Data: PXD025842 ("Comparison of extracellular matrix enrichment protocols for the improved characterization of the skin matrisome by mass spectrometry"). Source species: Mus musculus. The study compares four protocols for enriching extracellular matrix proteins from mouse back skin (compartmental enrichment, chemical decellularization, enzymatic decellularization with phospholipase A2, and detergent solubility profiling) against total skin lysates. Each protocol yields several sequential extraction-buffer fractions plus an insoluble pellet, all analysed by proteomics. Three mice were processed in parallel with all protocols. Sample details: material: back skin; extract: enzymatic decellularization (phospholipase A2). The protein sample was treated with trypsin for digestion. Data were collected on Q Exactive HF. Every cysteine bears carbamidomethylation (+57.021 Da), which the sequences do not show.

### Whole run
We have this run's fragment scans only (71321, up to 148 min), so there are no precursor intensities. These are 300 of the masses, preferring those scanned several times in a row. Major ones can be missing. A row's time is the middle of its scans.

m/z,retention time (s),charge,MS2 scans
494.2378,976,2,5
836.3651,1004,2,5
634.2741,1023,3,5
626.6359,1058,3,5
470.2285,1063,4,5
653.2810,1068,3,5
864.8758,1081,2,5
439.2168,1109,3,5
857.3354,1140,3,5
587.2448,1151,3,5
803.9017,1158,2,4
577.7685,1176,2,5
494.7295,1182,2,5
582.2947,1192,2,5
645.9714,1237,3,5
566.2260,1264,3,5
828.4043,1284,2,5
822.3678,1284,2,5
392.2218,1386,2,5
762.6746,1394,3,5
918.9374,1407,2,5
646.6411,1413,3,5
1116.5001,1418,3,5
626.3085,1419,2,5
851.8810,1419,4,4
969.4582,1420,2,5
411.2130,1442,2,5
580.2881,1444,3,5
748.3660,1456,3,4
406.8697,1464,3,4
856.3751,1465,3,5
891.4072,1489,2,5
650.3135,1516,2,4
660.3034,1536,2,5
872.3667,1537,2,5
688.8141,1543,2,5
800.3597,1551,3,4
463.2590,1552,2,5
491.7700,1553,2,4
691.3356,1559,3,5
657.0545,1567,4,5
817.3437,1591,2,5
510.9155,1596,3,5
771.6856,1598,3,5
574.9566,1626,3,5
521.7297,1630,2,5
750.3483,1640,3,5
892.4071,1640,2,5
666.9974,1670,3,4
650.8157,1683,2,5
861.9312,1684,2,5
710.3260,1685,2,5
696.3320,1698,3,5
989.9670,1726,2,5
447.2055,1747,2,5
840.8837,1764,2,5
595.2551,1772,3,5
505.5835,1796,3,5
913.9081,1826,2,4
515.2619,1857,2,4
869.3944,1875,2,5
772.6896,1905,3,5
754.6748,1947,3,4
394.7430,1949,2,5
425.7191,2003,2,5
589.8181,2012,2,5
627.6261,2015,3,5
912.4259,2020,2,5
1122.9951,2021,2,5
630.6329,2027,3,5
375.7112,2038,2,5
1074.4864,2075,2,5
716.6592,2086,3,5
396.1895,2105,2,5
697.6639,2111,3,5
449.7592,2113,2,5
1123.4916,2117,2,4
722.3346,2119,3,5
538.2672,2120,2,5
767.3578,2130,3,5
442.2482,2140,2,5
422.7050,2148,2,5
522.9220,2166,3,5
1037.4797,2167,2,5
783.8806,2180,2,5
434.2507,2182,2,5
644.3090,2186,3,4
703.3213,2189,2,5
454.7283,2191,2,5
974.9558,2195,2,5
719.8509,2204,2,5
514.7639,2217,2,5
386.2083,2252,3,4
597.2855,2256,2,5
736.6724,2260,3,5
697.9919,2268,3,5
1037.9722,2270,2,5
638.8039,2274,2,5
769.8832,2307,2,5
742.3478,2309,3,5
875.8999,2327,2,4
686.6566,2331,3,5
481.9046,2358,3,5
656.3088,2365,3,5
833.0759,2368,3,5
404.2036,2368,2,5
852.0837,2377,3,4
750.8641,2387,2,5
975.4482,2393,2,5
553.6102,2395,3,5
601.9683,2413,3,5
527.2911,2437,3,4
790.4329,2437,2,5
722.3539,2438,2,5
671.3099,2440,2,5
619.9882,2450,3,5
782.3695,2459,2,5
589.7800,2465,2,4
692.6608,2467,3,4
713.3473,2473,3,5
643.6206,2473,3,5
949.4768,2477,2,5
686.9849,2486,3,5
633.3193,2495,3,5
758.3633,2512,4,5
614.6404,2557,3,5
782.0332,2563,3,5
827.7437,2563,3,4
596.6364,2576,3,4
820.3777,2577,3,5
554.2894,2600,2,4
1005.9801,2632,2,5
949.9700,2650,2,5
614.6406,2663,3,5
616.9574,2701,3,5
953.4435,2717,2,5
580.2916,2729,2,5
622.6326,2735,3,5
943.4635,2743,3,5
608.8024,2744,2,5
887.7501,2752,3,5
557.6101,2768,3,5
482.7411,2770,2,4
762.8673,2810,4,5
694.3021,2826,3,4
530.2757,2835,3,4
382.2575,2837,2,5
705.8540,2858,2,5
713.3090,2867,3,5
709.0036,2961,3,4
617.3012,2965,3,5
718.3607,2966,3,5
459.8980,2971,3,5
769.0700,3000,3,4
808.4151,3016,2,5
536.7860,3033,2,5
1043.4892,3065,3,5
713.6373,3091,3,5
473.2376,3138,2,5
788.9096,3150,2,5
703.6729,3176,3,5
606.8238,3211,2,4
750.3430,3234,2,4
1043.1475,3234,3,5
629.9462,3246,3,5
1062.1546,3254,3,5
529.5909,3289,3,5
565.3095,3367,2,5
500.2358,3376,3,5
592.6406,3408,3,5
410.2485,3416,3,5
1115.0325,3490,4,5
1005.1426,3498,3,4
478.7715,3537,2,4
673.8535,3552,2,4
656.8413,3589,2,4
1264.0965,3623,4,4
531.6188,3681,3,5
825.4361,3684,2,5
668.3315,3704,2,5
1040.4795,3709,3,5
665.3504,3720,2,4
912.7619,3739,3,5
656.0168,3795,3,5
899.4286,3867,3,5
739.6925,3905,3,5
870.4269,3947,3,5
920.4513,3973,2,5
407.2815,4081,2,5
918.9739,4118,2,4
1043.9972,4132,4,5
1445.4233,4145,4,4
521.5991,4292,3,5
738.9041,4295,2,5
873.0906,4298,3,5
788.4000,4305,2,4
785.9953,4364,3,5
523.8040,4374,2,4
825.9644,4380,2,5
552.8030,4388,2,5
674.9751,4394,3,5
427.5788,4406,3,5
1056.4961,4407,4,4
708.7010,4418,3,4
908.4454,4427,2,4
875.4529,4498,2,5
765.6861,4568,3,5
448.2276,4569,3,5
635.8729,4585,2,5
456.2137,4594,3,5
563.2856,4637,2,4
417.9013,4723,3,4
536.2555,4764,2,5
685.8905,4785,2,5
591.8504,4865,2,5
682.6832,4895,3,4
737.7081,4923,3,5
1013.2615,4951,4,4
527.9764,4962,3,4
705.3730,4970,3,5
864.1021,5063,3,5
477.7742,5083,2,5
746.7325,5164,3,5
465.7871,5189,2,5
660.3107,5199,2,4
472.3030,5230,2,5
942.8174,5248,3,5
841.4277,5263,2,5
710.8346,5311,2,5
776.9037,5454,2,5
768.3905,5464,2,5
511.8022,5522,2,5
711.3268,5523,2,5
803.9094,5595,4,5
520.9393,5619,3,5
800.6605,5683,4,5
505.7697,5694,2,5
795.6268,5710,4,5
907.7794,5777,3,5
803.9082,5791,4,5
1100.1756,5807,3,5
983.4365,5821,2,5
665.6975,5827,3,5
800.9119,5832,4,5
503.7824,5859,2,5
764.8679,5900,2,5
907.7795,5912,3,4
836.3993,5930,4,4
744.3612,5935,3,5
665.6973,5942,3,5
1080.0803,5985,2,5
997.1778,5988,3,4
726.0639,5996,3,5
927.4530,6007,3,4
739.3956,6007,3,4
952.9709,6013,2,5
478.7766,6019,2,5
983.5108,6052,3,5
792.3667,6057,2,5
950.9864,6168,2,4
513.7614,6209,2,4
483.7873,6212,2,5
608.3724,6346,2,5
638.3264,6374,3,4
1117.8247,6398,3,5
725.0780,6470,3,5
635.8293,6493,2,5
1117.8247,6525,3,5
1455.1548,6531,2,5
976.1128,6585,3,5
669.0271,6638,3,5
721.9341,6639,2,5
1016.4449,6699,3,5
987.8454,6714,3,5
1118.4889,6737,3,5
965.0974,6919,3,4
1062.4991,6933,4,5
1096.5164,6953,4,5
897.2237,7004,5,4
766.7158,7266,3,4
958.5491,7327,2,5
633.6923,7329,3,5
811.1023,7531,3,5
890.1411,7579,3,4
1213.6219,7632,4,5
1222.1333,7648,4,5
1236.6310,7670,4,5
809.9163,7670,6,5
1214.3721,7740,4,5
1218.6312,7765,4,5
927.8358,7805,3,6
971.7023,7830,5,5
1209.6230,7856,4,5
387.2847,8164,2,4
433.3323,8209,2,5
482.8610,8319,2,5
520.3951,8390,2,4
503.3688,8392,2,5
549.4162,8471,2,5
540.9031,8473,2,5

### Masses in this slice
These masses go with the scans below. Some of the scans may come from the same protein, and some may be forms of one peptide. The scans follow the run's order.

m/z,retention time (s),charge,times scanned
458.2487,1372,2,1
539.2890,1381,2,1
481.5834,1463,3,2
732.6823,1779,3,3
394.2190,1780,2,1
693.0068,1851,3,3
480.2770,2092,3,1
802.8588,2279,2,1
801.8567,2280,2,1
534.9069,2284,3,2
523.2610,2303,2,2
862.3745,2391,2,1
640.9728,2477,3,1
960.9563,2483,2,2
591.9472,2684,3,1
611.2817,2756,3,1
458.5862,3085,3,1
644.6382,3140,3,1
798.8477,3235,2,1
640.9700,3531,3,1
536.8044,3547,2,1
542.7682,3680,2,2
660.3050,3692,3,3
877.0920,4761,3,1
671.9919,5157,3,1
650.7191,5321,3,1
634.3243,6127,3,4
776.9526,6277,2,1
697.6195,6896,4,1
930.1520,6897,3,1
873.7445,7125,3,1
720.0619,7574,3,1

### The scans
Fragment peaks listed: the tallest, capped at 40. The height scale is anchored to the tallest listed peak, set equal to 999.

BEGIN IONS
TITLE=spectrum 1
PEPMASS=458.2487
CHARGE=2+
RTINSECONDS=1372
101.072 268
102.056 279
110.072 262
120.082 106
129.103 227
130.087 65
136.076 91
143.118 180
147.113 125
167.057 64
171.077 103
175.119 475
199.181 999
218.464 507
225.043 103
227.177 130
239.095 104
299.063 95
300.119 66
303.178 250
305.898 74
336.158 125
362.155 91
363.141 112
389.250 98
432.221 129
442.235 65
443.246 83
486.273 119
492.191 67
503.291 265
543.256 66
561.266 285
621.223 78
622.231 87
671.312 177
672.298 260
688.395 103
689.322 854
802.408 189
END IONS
Ions assigned: y1 +R 175.119; y2 +Q 303.178; y3 +E 432.221; y4 +E 561.266; y5 +Q 689.322; y6 +L 802.408; b2 +LL 227.177; y4-H2O 543.256; y5-H2O 671.312; y5-NH3 672.298; y5-H2O^2+ 336.158; a2 199.181; immonium Q 101.072; immonium E 102.056
Call: LLQEEQR
Assignment confidence: high, 99%
Source protein: Trichohyalin (Tchh, A0A0B4J1F9)

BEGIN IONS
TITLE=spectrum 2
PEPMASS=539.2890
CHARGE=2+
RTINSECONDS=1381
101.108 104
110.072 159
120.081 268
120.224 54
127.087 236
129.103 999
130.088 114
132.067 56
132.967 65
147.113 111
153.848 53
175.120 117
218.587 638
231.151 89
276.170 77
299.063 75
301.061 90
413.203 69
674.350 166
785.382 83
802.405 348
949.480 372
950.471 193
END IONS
Ions assigned: y1 +R 175.120; y5 674.350; y6 +Q 802.405; y7 +F 949.480; b2 +KF 276.170; y6-NH3 785.382; a1 101.108; immonium F 120.081
Call: KFQEEQIR
Assignment confidence: high, 99%
Source protein: Trichohyalin (Tchh, A0A0B4J1F9)

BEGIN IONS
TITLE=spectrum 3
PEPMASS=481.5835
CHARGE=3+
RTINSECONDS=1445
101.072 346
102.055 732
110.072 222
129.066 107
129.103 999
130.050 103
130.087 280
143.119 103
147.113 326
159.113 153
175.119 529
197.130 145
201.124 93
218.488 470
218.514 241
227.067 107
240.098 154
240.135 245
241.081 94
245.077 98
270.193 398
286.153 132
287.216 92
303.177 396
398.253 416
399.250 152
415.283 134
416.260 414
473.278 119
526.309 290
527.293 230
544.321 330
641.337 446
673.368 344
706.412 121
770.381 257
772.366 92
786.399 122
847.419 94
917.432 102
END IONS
Ions assigned: y1 +R 175.119; y2 +Q 303.177; y3 +L 416.260; y4 +Q 544.321; y5 +E 673.368; y7 +DE 917.432; b2 +RL 270.193; b3 +Q 398.253; b4 +Q 526.309; b5 +D 641.337; b6 +E 770.381; y2-NH3 286.153; y4-NH3 527.293; internal DE-H2O 227.067; internal DE 245.077; immonium Q 101.072; immonium E 102.055
Call: RLQQDEEQLQR
Assignment confidence: high, 99%
Source protein: Trichohyalin (Tchh, A0A0B4J1F9)

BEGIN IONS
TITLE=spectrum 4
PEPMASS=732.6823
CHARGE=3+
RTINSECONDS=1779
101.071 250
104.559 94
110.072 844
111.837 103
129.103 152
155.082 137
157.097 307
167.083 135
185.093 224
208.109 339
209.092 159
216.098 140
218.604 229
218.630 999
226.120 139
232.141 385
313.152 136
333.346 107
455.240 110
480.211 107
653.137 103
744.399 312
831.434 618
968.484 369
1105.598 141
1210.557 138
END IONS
Ions assigned: y2 +GR 232.141; y7 744.399; y8 +S 831.434; y9 +H 968.484; b2 +QP 226.120; b3 +S 313.152; b2-H2O 208.109; b2-NH3 209.092; b5-NH3 480.211; b12-H2O 1210.557; a1 101.071; internal GV-CO 129.103; internal GV 157.097; internal PS-H2O 167.083; internal PS 185.093; internal SQ 216.098; immonium H 110.072
Call: QPSPSQSSDSQVHSGVQVEGR
Assignment confidence: fairly high, 90%
Source protein: Truncated profilaggrin/filaggrin flaky tail mutant form (Flg, C1KG51)

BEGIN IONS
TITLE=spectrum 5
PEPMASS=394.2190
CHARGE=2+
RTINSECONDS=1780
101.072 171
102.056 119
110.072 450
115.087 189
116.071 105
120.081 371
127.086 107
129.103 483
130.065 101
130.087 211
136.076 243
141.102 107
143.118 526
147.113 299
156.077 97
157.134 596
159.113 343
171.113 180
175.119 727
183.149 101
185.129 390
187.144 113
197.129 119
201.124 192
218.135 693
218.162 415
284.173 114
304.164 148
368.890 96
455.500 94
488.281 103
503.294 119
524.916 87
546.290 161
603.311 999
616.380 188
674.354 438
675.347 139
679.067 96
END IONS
Ions assigned: y1 +R 175.119; y2 +E 304.164; y4 +IE 546.290; y5 +G 603.311; y6 +A 674.354; b2 +LA 185.129; a2 157.134; immonium E 102.056
Call: LAGIEER
Assignment confidence: fairly high, 85%
Source protein: Spectrin beta chain, non-erythrocytic 1 (Sptbn1, Q62261)

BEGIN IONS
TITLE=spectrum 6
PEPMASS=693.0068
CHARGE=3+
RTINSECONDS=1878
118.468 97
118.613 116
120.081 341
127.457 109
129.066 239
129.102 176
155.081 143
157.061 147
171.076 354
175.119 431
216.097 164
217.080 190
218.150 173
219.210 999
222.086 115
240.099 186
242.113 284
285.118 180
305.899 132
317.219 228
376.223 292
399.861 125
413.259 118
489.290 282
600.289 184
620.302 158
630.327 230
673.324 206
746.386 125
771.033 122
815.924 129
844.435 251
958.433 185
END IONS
Ions assigned: y1 +R 175.119; y4 +ASR 489.290; y7 +AAD 746.386; y14^2+ 630.327; y18^2+ 815.924; y19^2+ +G 844.435; b2 +AG 129.066; b3 +S 216.097; b4-H2O 285.118
Call: AGSSSGSGVQGASAGGLAADASRR
Assignment confidence: fairly high, 90%
Source protein: Truncated profilaggrin/filaggrin flaky tail mutant form (Flg, C1KG51)

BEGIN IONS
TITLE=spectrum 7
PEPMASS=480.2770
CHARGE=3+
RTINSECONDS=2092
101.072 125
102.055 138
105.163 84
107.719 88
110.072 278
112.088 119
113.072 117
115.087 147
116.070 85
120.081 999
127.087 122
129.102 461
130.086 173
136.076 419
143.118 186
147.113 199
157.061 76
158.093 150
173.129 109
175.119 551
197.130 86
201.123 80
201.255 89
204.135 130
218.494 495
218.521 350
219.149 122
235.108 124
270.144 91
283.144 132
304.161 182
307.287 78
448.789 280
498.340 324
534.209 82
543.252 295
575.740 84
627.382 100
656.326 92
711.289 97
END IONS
Ions assigned: y1 +R 175.119; y4 +PLL 498.340; y5 +E 627.382; y7^2+ +LR 448.789; b4 543.252; y1-NH3 158.093; immonium Q 101.072; immonium E 102.055; immonium R-NH3 112.088
Call: RQEELREPLLR
Assignment confidence: high, 99%
Source protein: Trichohyalin (Tchh, A0A0B4J1F9)

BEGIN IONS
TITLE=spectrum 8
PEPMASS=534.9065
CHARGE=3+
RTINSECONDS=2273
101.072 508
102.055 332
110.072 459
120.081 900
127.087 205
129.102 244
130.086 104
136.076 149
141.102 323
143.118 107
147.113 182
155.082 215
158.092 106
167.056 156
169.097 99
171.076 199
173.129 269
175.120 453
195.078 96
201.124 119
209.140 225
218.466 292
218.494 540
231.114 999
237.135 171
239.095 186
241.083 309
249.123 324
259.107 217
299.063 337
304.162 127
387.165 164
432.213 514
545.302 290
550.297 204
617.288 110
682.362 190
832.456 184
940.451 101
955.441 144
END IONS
Ions assigned: y1 +R 175.120; y2 +E 304.162; y3 +Q 432.213; y4 +L 545.302; y5 +H 682.362; y7 +EE 940.451; y1-NH3 158.092; b2-H2O 259.107; b3-H2O 387.165; a1 102.055; a2 249.123; immonium Q 101.072; immonium H 110.072; immonium F 120.081
Call: EFQEEEEHLQER
Assignment confidence: high, 99%
Source protein: Trichohyalin (Tchh, A0A0B4J1F9)

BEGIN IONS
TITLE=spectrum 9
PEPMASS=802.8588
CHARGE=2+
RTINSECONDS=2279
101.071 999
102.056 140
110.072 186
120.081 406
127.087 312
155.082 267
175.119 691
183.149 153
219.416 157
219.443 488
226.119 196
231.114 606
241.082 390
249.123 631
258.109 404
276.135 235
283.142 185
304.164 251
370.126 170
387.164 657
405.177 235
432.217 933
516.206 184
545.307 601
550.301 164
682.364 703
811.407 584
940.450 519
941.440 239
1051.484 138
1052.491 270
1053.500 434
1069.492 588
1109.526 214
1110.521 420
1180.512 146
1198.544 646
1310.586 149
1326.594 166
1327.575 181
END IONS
Ions assigned: y1 +R 175.119; y2 +E 304.164; y3 +Q 432.217; y4 +L 545.307; y5 +H 682.364; y6 +E 811.407; y7 +E 940.450; y8 +E 1069.492; y9 +E 1198.544; y10 +Q 1326.594; b3 +EFQ 405.177; y8-H2O 1051.484; b3-H2O 387.164; b4-H2O 516.206; a1 102.056; a2 249.123; internal QE 258.109; internal FQ 276.135; immonium Q 101.071; immonium H 110.072; immonium F 120.081; y8-H2O 13C 1052.491; y8-H2O 13C2 1053.500
Call: EFQEEEEHLQER picked at isotope +2
Assignment confidence: high, 99%
Source protein: Trichohyalin (Tchh, A0A0B4J1F9)

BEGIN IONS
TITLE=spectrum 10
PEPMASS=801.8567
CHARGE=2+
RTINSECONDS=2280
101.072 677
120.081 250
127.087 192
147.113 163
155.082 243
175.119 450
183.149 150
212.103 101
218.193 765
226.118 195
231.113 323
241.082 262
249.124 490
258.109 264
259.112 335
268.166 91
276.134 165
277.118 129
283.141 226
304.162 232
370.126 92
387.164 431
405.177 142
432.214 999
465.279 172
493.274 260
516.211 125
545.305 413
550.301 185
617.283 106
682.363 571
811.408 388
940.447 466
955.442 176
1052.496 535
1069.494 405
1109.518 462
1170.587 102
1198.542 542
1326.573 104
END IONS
The same neutral mass as scan 8, at another charge and at about the same time. Shared peaks include scan 8's y1, y2, y4, y5 and y7.
Ions assigned: y1 +R 175.119; y2 +E 304.162; y4 +LQ 545.305; y5 +H 682.363; y6 +E 811.408; y7 +E 940.447; y8 +E 1069.494; y9 +E 1198.542; b2 +EF 277.118; b3 +Q 405.177; b2-H2O 259.112; b3-H2O 387.164; b4-H2O 516.211; a2 249.124; internal QE 258.109; internal FQ 276.134; immonium Q 101.072; immonium F 120.081
Call: EFQEEEEHLQER
Assignment confidence: high, 99%
Source protein: Trichohyalin (Tchh, A0A0B4J1F9)

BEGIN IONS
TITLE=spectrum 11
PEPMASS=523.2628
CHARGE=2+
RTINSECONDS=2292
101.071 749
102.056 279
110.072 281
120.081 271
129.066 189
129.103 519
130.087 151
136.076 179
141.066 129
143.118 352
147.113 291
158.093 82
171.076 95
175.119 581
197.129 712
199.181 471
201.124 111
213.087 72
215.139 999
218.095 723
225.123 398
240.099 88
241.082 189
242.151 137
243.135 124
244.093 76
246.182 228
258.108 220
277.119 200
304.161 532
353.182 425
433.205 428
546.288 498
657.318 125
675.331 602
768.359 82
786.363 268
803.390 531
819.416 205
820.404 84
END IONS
Ions assigned: y1 +R 175.119; y2 +E 304.161; y3 +E 433.205; y4 +L 546.288; y5 +E 675.331; y6 +Q 803.390; b2 +EL 243.135; y1-NH3 158.093; y5-H2O 657.318; y6-NH3 786.363; b2-H2O 225.123; b3-H2O 353.182; a1 102.056; a2 215.139; internal QE-H2O 240.099; internal LQ 242.151; internal QE 258.108; immonium Q 101.071
Call: ELQELEER
Assignment confidence: high, 99%
Source protein: Trichohyalin (Tchh, A0A0B4J1F9)

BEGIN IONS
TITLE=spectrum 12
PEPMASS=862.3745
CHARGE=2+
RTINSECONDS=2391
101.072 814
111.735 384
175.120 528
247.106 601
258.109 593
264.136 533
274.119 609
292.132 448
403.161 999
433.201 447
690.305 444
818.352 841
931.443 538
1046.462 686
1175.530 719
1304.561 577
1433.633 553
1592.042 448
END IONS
Ions assigned: y1 +R 175.120; y3 +EE 433.201; y5 +QE 690.305; y6 +Q 818.352; y7 +L 931.443; y8 +D 1046.462; y9 +E 1175.530; y10 +E 1304.561; b2 +QY 292.132; b2-H2O 274.119; b3-NH3 403.161; a1 101.072; a2 264.136; internal QE 258.109
Call: QYQEEDLQQEEER
Assignment confidence: high, 99%
Source protein: Trichohyalin (Tchh, A0A0B4J1F9)

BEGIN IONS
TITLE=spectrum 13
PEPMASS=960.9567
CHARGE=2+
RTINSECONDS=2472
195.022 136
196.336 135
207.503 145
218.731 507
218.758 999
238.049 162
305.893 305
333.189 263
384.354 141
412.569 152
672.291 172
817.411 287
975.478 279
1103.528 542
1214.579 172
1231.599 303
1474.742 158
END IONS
Ions assigned: y3 +ASR 333.189; y9 817.411; y11 +SA 975.478; y13 +GA 1103.528; y14 +Q 1231.599; y17 +SGV 1474.742; y14-NH3 1214.579; b9-H2O 672.291
Call: AGSSSGSGVQGASAGGLAADASR
Assignment confidence: fairly high, 90%
Source protein: Truncated profilaggrin/filaggrin flaky tail mutant form (Flg, C1KG51)

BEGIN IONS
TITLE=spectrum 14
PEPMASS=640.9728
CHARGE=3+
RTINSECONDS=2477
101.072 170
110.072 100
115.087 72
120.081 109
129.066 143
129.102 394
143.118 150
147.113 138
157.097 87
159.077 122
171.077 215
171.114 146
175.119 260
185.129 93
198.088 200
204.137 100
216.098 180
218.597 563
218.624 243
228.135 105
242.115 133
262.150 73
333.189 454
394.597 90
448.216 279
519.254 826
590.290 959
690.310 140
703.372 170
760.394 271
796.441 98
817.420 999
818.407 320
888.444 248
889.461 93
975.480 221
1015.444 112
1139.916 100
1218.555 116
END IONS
Same neutral mass as scan 13, in a different charge state and at about the same time. Shared peaks include scan 13's y3, y9 and y11.
Ions assigned: y1 +R 175.119; y2 +S 262.150; y3 +A 333.189; y4 +D 448.216; y5 +A 519.254; y6 +A 590.290; y7 +L 703.372; y8 +G 760.394; y9 +G 817.420; y10 +A 888.444; y11 +S 975.480; b2 +AG 129.066; b3 +S 216.098; b9 690.310; b16 1218.555; b3-H2O 198.088; b13-H2O 1015.444; a2 101.072; internal GV-CO 129.102; internal GL-CO 143.118; internal GV 157.097; internal AS 159.077; internal GL 171.114; internal LA 185.129; internal VQ 228.135
Call: AGSSSGSGVQGASAGGLAADASR
Assignment confidence: high, 99%
Source protein: Truncated profilaggrin/filaggrin flaky tail mutant form (Flg, C1KG51)

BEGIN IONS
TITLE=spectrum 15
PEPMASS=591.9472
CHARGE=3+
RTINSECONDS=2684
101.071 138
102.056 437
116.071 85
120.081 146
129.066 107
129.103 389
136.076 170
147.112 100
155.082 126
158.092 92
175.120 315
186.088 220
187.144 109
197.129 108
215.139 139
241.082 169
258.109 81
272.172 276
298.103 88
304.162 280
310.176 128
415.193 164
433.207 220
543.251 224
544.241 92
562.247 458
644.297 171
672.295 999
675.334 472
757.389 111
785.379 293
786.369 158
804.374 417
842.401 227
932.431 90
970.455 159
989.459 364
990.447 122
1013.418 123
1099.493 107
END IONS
Ions assigned: y1 +R 175.120; y2 +E 304.162; y3 +E 433.207; y4 +E 562.247; y5 +L 675.334; y6 +E 804.374; y7 +Q 932.431; y8 +G 989.459; b3 +REE 415.193; b4 +Q 543.251; b5 +E 672.295; b6 +L 785.379; b7 +G 842.401; b8 +Q 970.455; b9 +E 1099.493; y1-NH3 158.092; y4-H2O 544.241; y6-H2O 786.369; a5 644.297; a6 757.389; internal GQ 186.088; internal EQ 258.109; immonium Q 101.071; immonium E 102.056
Call: REEQELGQELEEER
Assignment confidence: high, 99%
Source protein: Trichohyalin (Tchh, A0A0B4J1F9)

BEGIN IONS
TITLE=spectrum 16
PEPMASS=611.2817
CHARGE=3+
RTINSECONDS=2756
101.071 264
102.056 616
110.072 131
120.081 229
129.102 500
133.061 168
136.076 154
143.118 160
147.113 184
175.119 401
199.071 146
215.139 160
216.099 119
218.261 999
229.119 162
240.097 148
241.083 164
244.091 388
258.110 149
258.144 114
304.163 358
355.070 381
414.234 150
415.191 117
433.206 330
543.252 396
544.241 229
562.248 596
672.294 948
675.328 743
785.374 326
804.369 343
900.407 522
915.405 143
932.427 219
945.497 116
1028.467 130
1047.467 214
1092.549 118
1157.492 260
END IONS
Ions assigned: y1 +R 175.119; y2 +E 304.163; y3 +E 433.206; y4 +E 562.248; y5 +L 675.328; y6 +E 804.369; y7 +Q 932.427; y8 +D 1047.467; b3 +REE 415.191; b4 +Q 543.252; b5 +E 672.294; b6 +L 785.374; b7 +D 900.407; b8 +Q 1028.467; b9 +E 1157.492; y4-H2O 544.241; y7-NH3 915.405; internal DQ-CO 216.099; internal LD 229.119; internal EQ-H2O 240.097; internal DQ 244.091; internal EQ 258.110; immonium Q 101.071; immonium E 102.056
Call: REEQELDQELEEER
Assignment confidence: high, 99%
Source protein: Trichohyalin (Tchh, A0A0B4J1F9)

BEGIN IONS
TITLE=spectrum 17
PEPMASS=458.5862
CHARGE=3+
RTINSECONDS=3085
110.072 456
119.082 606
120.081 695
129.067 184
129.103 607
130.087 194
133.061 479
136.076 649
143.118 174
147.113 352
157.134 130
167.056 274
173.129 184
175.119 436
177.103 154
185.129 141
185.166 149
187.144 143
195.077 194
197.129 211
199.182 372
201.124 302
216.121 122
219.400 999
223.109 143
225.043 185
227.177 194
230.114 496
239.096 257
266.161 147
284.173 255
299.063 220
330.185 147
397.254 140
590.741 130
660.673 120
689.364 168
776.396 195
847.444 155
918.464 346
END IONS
Ions assigned: y1 +K 147.113; y2 +H 284.173; y3 +L 397.254; y5 +YE 689.364; y6 +S 776.396; y7 +A 847.444; y8 +A 918.464; b2 +TQ 230.114; y1-H2O 129.103; y1-NH3 130.087; y2-H2O 266.161; immonium H 110.072; immonium Y 136.076
Call: TQILAASYELHK
Assignment confidence: high, 99%
Source protein: Spectrin beta chain, non-erythrocytic 1 (Sptbn1, Q62261)

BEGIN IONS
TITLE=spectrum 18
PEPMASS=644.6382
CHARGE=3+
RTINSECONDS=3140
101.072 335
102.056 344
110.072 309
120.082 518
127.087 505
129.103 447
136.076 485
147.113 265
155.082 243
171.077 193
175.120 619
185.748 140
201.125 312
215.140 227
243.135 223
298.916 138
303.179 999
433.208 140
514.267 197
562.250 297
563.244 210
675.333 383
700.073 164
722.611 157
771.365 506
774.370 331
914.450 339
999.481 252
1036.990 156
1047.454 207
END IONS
Ions assigned: y1 +R 175.120; y3 +EE 433.208; y4 +E 562.250; y5 +L 675.333; y8 +DQE 1047.454; b4 514.267; b6 +QE 771.365; b8 +LD 999.481; immonium Q 101.072; immonium E 102.056
Call: VREEQELDQELEEER picked at isotope +1
Assignment confidence: high, 99%
Source protein: Trichohyalin (Tchh, A0A0B4J1F9)

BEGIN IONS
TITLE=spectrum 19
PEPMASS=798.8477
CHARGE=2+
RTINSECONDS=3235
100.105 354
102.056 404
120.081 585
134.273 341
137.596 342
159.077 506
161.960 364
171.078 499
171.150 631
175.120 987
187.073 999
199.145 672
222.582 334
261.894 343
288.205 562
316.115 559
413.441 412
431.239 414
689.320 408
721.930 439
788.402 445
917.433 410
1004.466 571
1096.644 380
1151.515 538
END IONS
Ions assigned: y1 +R 175.120; y3 +QQ 431.239; y5 +EE 689.320; y6 +V 788.402; y7 +E 917.433; y8 +S 1004.466; y9 +F 1151.515; b2 +DA 187.073; b3 +E 316.115; a2 159.077; immonium E 102.056; immonium F 120.081
Call: DAEEFSEVEEQQR picked at isotope +1
Assignment confidence: high, 99%
Source protein: Trichohyalin (Tchh, A0A0B4J1F9)

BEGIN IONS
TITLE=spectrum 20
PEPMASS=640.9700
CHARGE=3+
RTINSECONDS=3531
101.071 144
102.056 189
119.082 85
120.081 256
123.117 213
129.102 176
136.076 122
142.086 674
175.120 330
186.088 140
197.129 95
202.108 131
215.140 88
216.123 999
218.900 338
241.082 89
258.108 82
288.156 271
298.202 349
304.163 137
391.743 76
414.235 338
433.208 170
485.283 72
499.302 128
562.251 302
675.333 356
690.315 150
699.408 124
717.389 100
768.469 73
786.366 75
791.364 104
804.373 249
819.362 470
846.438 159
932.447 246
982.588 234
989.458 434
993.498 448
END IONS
Relative to scan 15, this peptide measures about 147.07 Da heavier. Recurring here: scan 15's y1, y2, y3, y5 and y6. Moved by the same mass: scan 15's b3 to 562.251 (b4 here), b4 to 690.315 (b5 here), b5 to 819.362 (b6 here), b6 to 932.447 (b7 here), b7 to 989.458 (b8 here).
Ions assigned: y1 +R 175.120; y2 +E 304.163; y3 +E 433.208; y5 +LE 675.333; y6 +E 804.373; b4 562.251; b5 +Q 690.315; b6 +E 819.362; b7 +L 932.447; b8 +G 989.458; y6-H2O 786.366; a6 791.364; immonium Q 101.071; immonium E 102.056; immonium F 120.081
Call: FREEQELGQELEEER
Assignment confidence: high, 99%
Source protein: Trichohyalin (Tchh, A0A0B4J1F9)

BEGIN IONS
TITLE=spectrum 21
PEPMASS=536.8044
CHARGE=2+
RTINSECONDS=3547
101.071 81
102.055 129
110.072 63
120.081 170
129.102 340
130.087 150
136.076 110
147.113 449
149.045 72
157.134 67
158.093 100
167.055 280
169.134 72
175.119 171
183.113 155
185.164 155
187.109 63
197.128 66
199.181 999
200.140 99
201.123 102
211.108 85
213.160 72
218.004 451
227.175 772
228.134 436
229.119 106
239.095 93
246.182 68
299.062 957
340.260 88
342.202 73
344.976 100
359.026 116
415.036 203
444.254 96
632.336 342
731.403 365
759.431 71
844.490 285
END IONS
Ions assigned: y1 +K 147.113; b2 +LN 228.134; y1-H2O 129.102; y1-NH3 130.087; b2-NH3 211.108; a2 200.140; immonium Q 101.071
Call: LNIGDLQATK
Assignment confidence: low, 50%
Source protein: 26S proteasome non-ATPase regulatory subunit 13 (Psmd13, Q9WVJ2), if the peptide is right
Another precursor seems to contribute: LLIVSTPTAR, 2+, precursor 535.83. Ions: y1 175.119; b2 227.175; b3 340.260; y4 444.254; y6 632.336; y7 731.403; y8 844.490

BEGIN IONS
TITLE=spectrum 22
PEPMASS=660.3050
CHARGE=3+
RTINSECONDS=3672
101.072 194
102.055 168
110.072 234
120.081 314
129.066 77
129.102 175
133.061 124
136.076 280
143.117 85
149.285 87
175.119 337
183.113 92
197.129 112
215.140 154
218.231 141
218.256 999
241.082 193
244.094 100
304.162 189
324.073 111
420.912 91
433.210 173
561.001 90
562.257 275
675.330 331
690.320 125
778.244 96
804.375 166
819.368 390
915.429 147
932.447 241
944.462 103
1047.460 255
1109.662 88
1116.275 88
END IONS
Relative to scan 16, this peptide measures about 147.07 Da heavier. The peaks in common include that scan's y1, y2, y3, y5 and y6. Moved by the same mass: that scan's b3 to 562.257 (b4 here), b4 to 690.320 (b5 here), b5 to 819.368 (b6 here), b6 to 932.447 (b7 here), b7 to 1047.460 (b8 here).
Ions assigned: y1 +R 175.119; y2 +E 304.162; y3 +E 433.210; y5 +LE 675.330; y6 +E 804.375; b4 562.257; b5 +Q 690.320; b6 +E 819.368; b7 +L 932.447; b8 +D 1047.460; b7-NH3 915.429; internal DQ 244.094; immonium Q 101.072; immonium E 102.055; immonium F 120.081
Call: FREEQELDQELEEER
Assignment confidence: high, 99%
Source protein: Trichohyalin (Tchh, A0A0B4J1F9)

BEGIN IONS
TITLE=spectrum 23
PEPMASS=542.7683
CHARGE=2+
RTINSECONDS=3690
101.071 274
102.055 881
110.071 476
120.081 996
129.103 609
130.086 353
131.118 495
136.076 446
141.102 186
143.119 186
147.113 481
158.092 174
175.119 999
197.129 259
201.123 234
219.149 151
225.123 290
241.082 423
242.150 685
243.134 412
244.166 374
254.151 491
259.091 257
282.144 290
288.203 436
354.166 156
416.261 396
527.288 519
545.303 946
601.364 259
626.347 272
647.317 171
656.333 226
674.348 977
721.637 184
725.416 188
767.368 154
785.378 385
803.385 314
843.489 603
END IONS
Ions assigned: y1 +R 175.119; y2 +L 288.203; y3 +Q 416.261; y4 +E 545.303; y5 +E 674.348; y6 +E 803.385; b3 +(-17.03)-QGL 282.144; y1-NH3 158.092; y4-H2O 527.288; y5-H2O 656.333; y6-H2O 785.378; a3 254.151; immonium Q 101.071; immonium E 102.055
Call: (-17.03)-QGLEEEQLR
Assignment confidence: high, 99%
Source protein: Trichohyalin (Tchh, A0A0B4J1F9)

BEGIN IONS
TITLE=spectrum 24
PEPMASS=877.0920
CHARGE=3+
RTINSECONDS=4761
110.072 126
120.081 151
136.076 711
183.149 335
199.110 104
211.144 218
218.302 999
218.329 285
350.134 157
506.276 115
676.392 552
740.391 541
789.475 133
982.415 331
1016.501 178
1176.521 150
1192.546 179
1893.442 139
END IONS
Ions assigned: none
Call: unknown

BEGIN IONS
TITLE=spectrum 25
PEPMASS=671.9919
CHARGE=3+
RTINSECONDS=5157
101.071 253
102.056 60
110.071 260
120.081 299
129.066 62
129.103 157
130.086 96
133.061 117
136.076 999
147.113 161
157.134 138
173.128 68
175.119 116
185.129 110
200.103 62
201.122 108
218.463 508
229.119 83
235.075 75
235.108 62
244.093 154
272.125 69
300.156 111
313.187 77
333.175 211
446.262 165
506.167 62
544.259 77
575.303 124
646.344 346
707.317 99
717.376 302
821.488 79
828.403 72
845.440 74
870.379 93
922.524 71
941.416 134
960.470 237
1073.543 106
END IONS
Ions assigned: y1 +K 147.113; y3 +GE 333.175; y4 +L 446.262; y5 +E 575.303; y6 +A 646.344; y7 +A 717.376; y8 +Q 845.440; y9 +D 960.470; y10 +L 1073.543; b2 +IA 185.129; b3 +Q 313.187; b5 +AC 544.259; b6 +Y 707.317; b7 +Y 870.379; b8 +A 941.416; y1-H2O 129.103; y1-NH3 130.086; y8-NH3 828.403; a2 157.134; internal AQ 200.103; internal LD-CO 201.122; internal LD 229.119; internal YA 235.108; internal DQ 244.093; internal AAE 272.125; internal ALD 300.156; immonium Q 101.071; immonium E 102.056; immonium Y 136.076
Call: IAQACYYALDQAAELGEK
Assignment confidence: high, 99%
Source protein: Trichohyalin (Tchh, A0A0B4J1F9)

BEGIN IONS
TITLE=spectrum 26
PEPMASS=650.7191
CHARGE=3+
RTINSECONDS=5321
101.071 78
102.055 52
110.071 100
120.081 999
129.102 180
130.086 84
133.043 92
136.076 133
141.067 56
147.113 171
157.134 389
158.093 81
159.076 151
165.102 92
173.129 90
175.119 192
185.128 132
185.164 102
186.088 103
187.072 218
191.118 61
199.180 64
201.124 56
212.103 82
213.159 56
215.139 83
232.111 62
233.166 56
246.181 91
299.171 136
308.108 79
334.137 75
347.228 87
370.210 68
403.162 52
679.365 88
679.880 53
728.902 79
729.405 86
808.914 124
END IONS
Ions assigned: y1 +K 147.113; y2 +V 246.181; y3 +T 347.228; b2 +AL 185.128; b3 +N 299.171; b4 +A 370.210; y1-H2O 129.102; y1-NH3 130.086; a2 157.134; immonium Q 101.071; immonium E 102.055
Call: ALNALGQDVERPLILTVK
Assignment confidence: fairly high, 90%
Source protein: Desmoglein-3 (Dsg3, O35902)

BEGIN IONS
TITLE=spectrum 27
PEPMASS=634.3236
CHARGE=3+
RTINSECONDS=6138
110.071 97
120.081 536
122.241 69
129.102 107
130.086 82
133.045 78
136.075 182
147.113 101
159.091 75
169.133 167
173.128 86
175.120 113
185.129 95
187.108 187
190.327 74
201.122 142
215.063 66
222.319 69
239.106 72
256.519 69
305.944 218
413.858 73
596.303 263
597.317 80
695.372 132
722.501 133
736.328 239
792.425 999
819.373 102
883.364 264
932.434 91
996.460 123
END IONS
Ions assigned: y1 +K 147.113; y6 596.303; y7 +V 695.372; y8 +P 792.425; b2 +LA 185.129; b6 736.328; b7 +M(+15.99) 883.364; b8 +I 996.460; y1-H2O 129.102; y1-NH3 130.086; b7-CH4SO 819.373; immonium F 120.081
Call: LAM(+15.99)QEFM(+15.99)ILPVGASSFK
Assignment confidence: high, 99%
Source protein: Beta-enolase (Eno3, P21550)

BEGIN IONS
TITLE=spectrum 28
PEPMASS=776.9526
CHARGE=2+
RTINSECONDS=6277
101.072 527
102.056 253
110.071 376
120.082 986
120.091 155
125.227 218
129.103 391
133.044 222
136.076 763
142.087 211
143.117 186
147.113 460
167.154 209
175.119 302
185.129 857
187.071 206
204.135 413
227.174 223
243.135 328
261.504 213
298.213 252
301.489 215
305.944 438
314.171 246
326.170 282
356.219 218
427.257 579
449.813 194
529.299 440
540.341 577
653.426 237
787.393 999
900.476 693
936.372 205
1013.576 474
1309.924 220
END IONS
Ions assigned: y1 +K 147.113; y2 +G 204.135; y5 +PEV 529.299; y8 +GSN 787.393; y9 +I 900.476; b2 +IA 185.129; b3 +L 298.213; b4 +E 427.257; b5 +L 540.341; b6 +L 653.426; y1-H2O 129.103; internal LL 227.174; internal LE 243.135; internal ALE 314.171; internal PEV 326.170; internal LEL 356.219; immonium E 102.056
Call: IALELLIGSNPEVGK
Assignment confidence: high, 99%
Source protein: Protein-glutamine gamma-glutamyltransferase K (Tgm1, Q9JLF6)

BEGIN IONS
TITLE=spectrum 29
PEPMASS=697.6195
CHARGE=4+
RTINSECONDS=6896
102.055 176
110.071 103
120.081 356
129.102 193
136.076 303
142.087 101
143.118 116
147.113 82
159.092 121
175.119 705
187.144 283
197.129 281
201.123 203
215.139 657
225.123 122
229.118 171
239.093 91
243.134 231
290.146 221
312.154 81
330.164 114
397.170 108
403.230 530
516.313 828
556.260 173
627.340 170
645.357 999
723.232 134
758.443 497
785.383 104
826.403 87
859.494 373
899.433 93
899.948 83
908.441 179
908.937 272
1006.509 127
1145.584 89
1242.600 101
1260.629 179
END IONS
Ions assigned: y1 +R 175.119; y2 +D 290.146; y3 +L 403.230; y4 +L 516.313; y5 +E 645.357; y6 +L 758.443; y7 +T 859.494; b2 +EL 243.134; b6 627.340; b11 1260.629; b16^2+ 908.441; b2-H2O 225.123; b4-H2O 397.170; b14-H2O^2+ 785.383; b16-H2O^2+ 899.433; b18-H2O^2+ 1006.509; a1 102.055; a2 215.139; internal ID-CO 201.123; internal ID 229.118; internal TID-H2O 312.154; internal TID 330.164; internal PETID 556.260; immonium H 110.071; b16^2+ 13C 908.937
Call: ELGDVLQRPHDPETIDLTLELLDR
Assignment confidence: high, 99%
Source protein: Trichohyalin (Tchh, A0A0B4J1F9)

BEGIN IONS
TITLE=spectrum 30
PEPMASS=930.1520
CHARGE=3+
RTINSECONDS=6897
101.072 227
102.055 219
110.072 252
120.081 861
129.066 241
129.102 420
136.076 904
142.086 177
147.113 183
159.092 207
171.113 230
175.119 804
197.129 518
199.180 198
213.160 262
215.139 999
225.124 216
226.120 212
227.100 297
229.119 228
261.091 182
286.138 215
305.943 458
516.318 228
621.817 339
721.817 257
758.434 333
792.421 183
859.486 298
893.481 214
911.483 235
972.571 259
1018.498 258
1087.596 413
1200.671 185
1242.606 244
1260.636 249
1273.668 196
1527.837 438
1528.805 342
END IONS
Ions assigned: y1 +R 175.119; y4 +LLD 516.318; y6 +LE 758.434; y7 +T 859.486; y8 +L 972.571; y9 +D 1087.596; y10 +I 1200.671; y13 +PET 1527.837; b8 911.483; b11 +PHD 1260.636; b2-H2O 225.124; b8-H2O 893.481; b11-H2O 1242.606; b11-H2O^2+ 621.817; a1 102.055; a2 215.139; internal LG 171.113; internal VL 213.160; internal PE 227.100; internal ID 229.119; internal LGD 286.138; immonium Q 101.072; immonium H 110.072
Call: ELGDVLQRPHDPETIDLTLELLDR picked at isotope +1
Assignment confidence: medium, 70%
Competing matches: ELGDVLQ(+0.98)RPHDPETIDLTLELLDR [very low, 20%]
Deamidation and a 13C precursor both add about 1 Da.
Source protein: Trichohyalin (Tchh, A0A0B4J1F9)

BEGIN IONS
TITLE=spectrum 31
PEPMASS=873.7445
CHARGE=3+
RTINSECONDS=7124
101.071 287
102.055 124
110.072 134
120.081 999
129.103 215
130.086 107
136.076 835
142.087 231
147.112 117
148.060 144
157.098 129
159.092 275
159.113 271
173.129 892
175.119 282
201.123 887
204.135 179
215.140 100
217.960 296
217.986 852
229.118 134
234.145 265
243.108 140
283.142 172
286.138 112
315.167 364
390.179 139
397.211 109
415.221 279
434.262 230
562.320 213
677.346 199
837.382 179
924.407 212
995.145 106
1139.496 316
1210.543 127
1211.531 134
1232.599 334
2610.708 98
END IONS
Ions assigned: y1 +K 147.112; y2 +S 234.145; y4 +SL 434.262; y6 +GA 562.320; y7 +D 677.346; y8 +C 837.382; y9 +S 924.407; y11 +SQ 1139.496; y12 +A 1210.543; b2 +SI 201.123; b4 +VD 415.221; y1-H2O 129.103; y1-NH3 130.086; b4-H2O 397.211; a2 173.129; internal IT 215.140; internal DI 229.118; internal NQ 243.108; internal FNQ 390.179; immonium Q 101.071; immonium E 102.055; immonium F 120.081; immonium Y 136.076
Call: SIVDITEVFNQYASQSCDGASLSK
Assignment confidence: fairly high, 90%
Source protein: Trichohyalin (Tchh, A0A0B4J1F9)

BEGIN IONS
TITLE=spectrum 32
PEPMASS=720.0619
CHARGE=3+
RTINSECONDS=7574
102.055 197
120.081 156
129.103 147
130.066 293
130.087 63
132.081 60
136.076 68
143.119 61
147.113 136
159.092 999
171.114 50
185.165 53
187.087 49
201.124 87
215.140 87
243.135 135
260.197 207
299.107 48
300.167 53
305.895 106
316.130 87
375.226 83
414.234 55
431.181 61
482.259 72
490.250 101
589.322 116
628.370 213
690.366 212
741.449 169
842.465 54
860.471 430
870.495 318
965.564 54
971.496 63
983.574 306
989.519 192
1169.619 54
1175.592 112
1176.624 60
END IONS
Ions assigned: y1 +K 147.113; y2 +I 260.197; y3 +D 375.226; y4 +D 490.250; y5 +V 589.322; y6 +T 690.366; y8 +GL 860.471; y9 +E 989.519; y10 +W 1175.592; b4 414.234; b6 +TL 628.370; b7 +I 741.449; b8 +E 870.495; b9 +L 983.574; y1-H2O 129.103; y1-NH3 130.087; y8-H2O 842.465; y9-H2O 971.496; b9-H2O 965.564; internal GL-CO 143.119; internal GL 171.114; internal TV 201.124; internal LT 215.140; internal IE 243.135; internal WE 316.130; immonium E 102.055; immonium W 159.092
Call: KN(+0.98)GLTLIELWEGLTVDDIK
Assignment confidence: fairly high, 85%
Source protein: Succinyl-CoA:3-ketoacid coenzyme A transferase 1, mitochondrial (Oxct1, Q9D0K2)

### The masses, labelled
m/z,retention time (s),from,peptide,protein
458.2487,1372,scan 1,LLQEEQR,Tchh
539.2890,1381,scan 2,KFQEEQIR,Tchh
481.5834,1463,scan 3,RLQQDEEQLQR,Tchh
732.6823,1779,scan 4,QPSPSQSSDSQVHSGVQVEGR,Flg
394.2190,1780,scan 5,LAGIEER,Sptbn1
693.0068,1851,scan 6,AGSSSGSGVQGASAGGLAADASRR,Flg
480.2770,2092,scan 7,RQEELREPLLR,Tchh
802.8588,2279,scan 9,EFQEEEEHLQER picked at isotope +2,Tchh
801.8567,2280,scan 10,EFQEEEEHLQER,Tchh
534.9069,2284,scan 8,EFQEEEEHLQER,Tchh
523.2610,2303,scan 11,ELQELEER,Tchh
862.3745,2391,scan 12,QYQEEDLQQEEER,Tchh
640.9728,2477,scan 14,AGSSSGSGVQGASAGGLAADASR,Flg
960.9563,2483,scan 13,AGSSSGSGVQGASAGGLAADASR,Flg
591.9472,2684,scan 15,REEQELGQELEEER,Tchh
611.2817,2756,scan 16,REEQELDQELEEER,Tchh
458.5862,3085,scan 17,TQILAASYELHK,Sptbn1
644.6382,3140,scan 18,VREEQELDQELEEER picked at isotope +1,Tchh
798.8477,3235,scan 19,DAEEFSEVEEQQR picked at isotope +1,Tchh
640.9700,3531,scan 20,FREEQELGQELEEER,Tchh
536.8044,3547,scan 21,LNIGDLQATK (only a guess),"Psmd13, if the peptide is right"
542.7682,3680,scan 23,(-17.03)-QGLEEEQLR,Tchh
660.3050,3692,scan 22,FREEQELDQELEEER,Tchh
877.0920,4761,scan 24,unknown,-
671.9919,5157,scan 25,IAQACYYALDQAAELGEK,Tchh
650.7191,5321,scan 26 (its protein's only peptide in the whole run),ALNALGQDVERPLILTVK,Dsg3 (rests on one peptide)
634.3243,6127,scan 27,LAM(+15.99)QEFM(+15.99)ILPVGASSFK,Eno3
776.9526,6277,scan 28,IALELLIGSNPEVGK,Tgm1
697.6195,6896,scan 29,ELGDVLQRPHDPETIDLTLELLDR,Tchh
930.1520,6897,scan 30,ELGDVLQRPHDPETIDLTLELLDR picked at isotope +1 (uncertain),Tchh
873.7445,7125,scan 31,SIVDITEVFNQYASQSCDGASLSK,Tchh
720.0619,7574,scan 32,KN(+0.98)GLTLIELWEGLTVDDIK,Oxct1

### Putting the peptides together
- Scans 1, 2, 3, 7, 8, 9, 10, 11, 12, 15, 16, 18, 19, 20, 22, 23, 25, 29, 30 and 31: 17 peptides of Trichohyalin (Tchh, A0A0B4J1F9). These scans cover residues 7-30, 40-63, 81-98, 169-176, 190-202, 223-233, 530-536, 555-565, 575-587, 760-771, 1110-1118, 1126-1140, 1220-1234, 1302-1316 and 1550-1557 of its 1599 residues.
- Scans 4, 6, 13 and 14: 3 peptides of Truncated profilaggrin/filaggrin flaky tail mutant form (Flg, C1KG51). These scans cover residues 320-340 and 351-374 of its 1920 residues.
- Scans 5 and 17: 2 peptides of Spectrin beta chain, non-erythrocytic 1 (Sptbn1, Q62261). These scans cover residues 824-830 and 1798-1809 of its 2363 residues.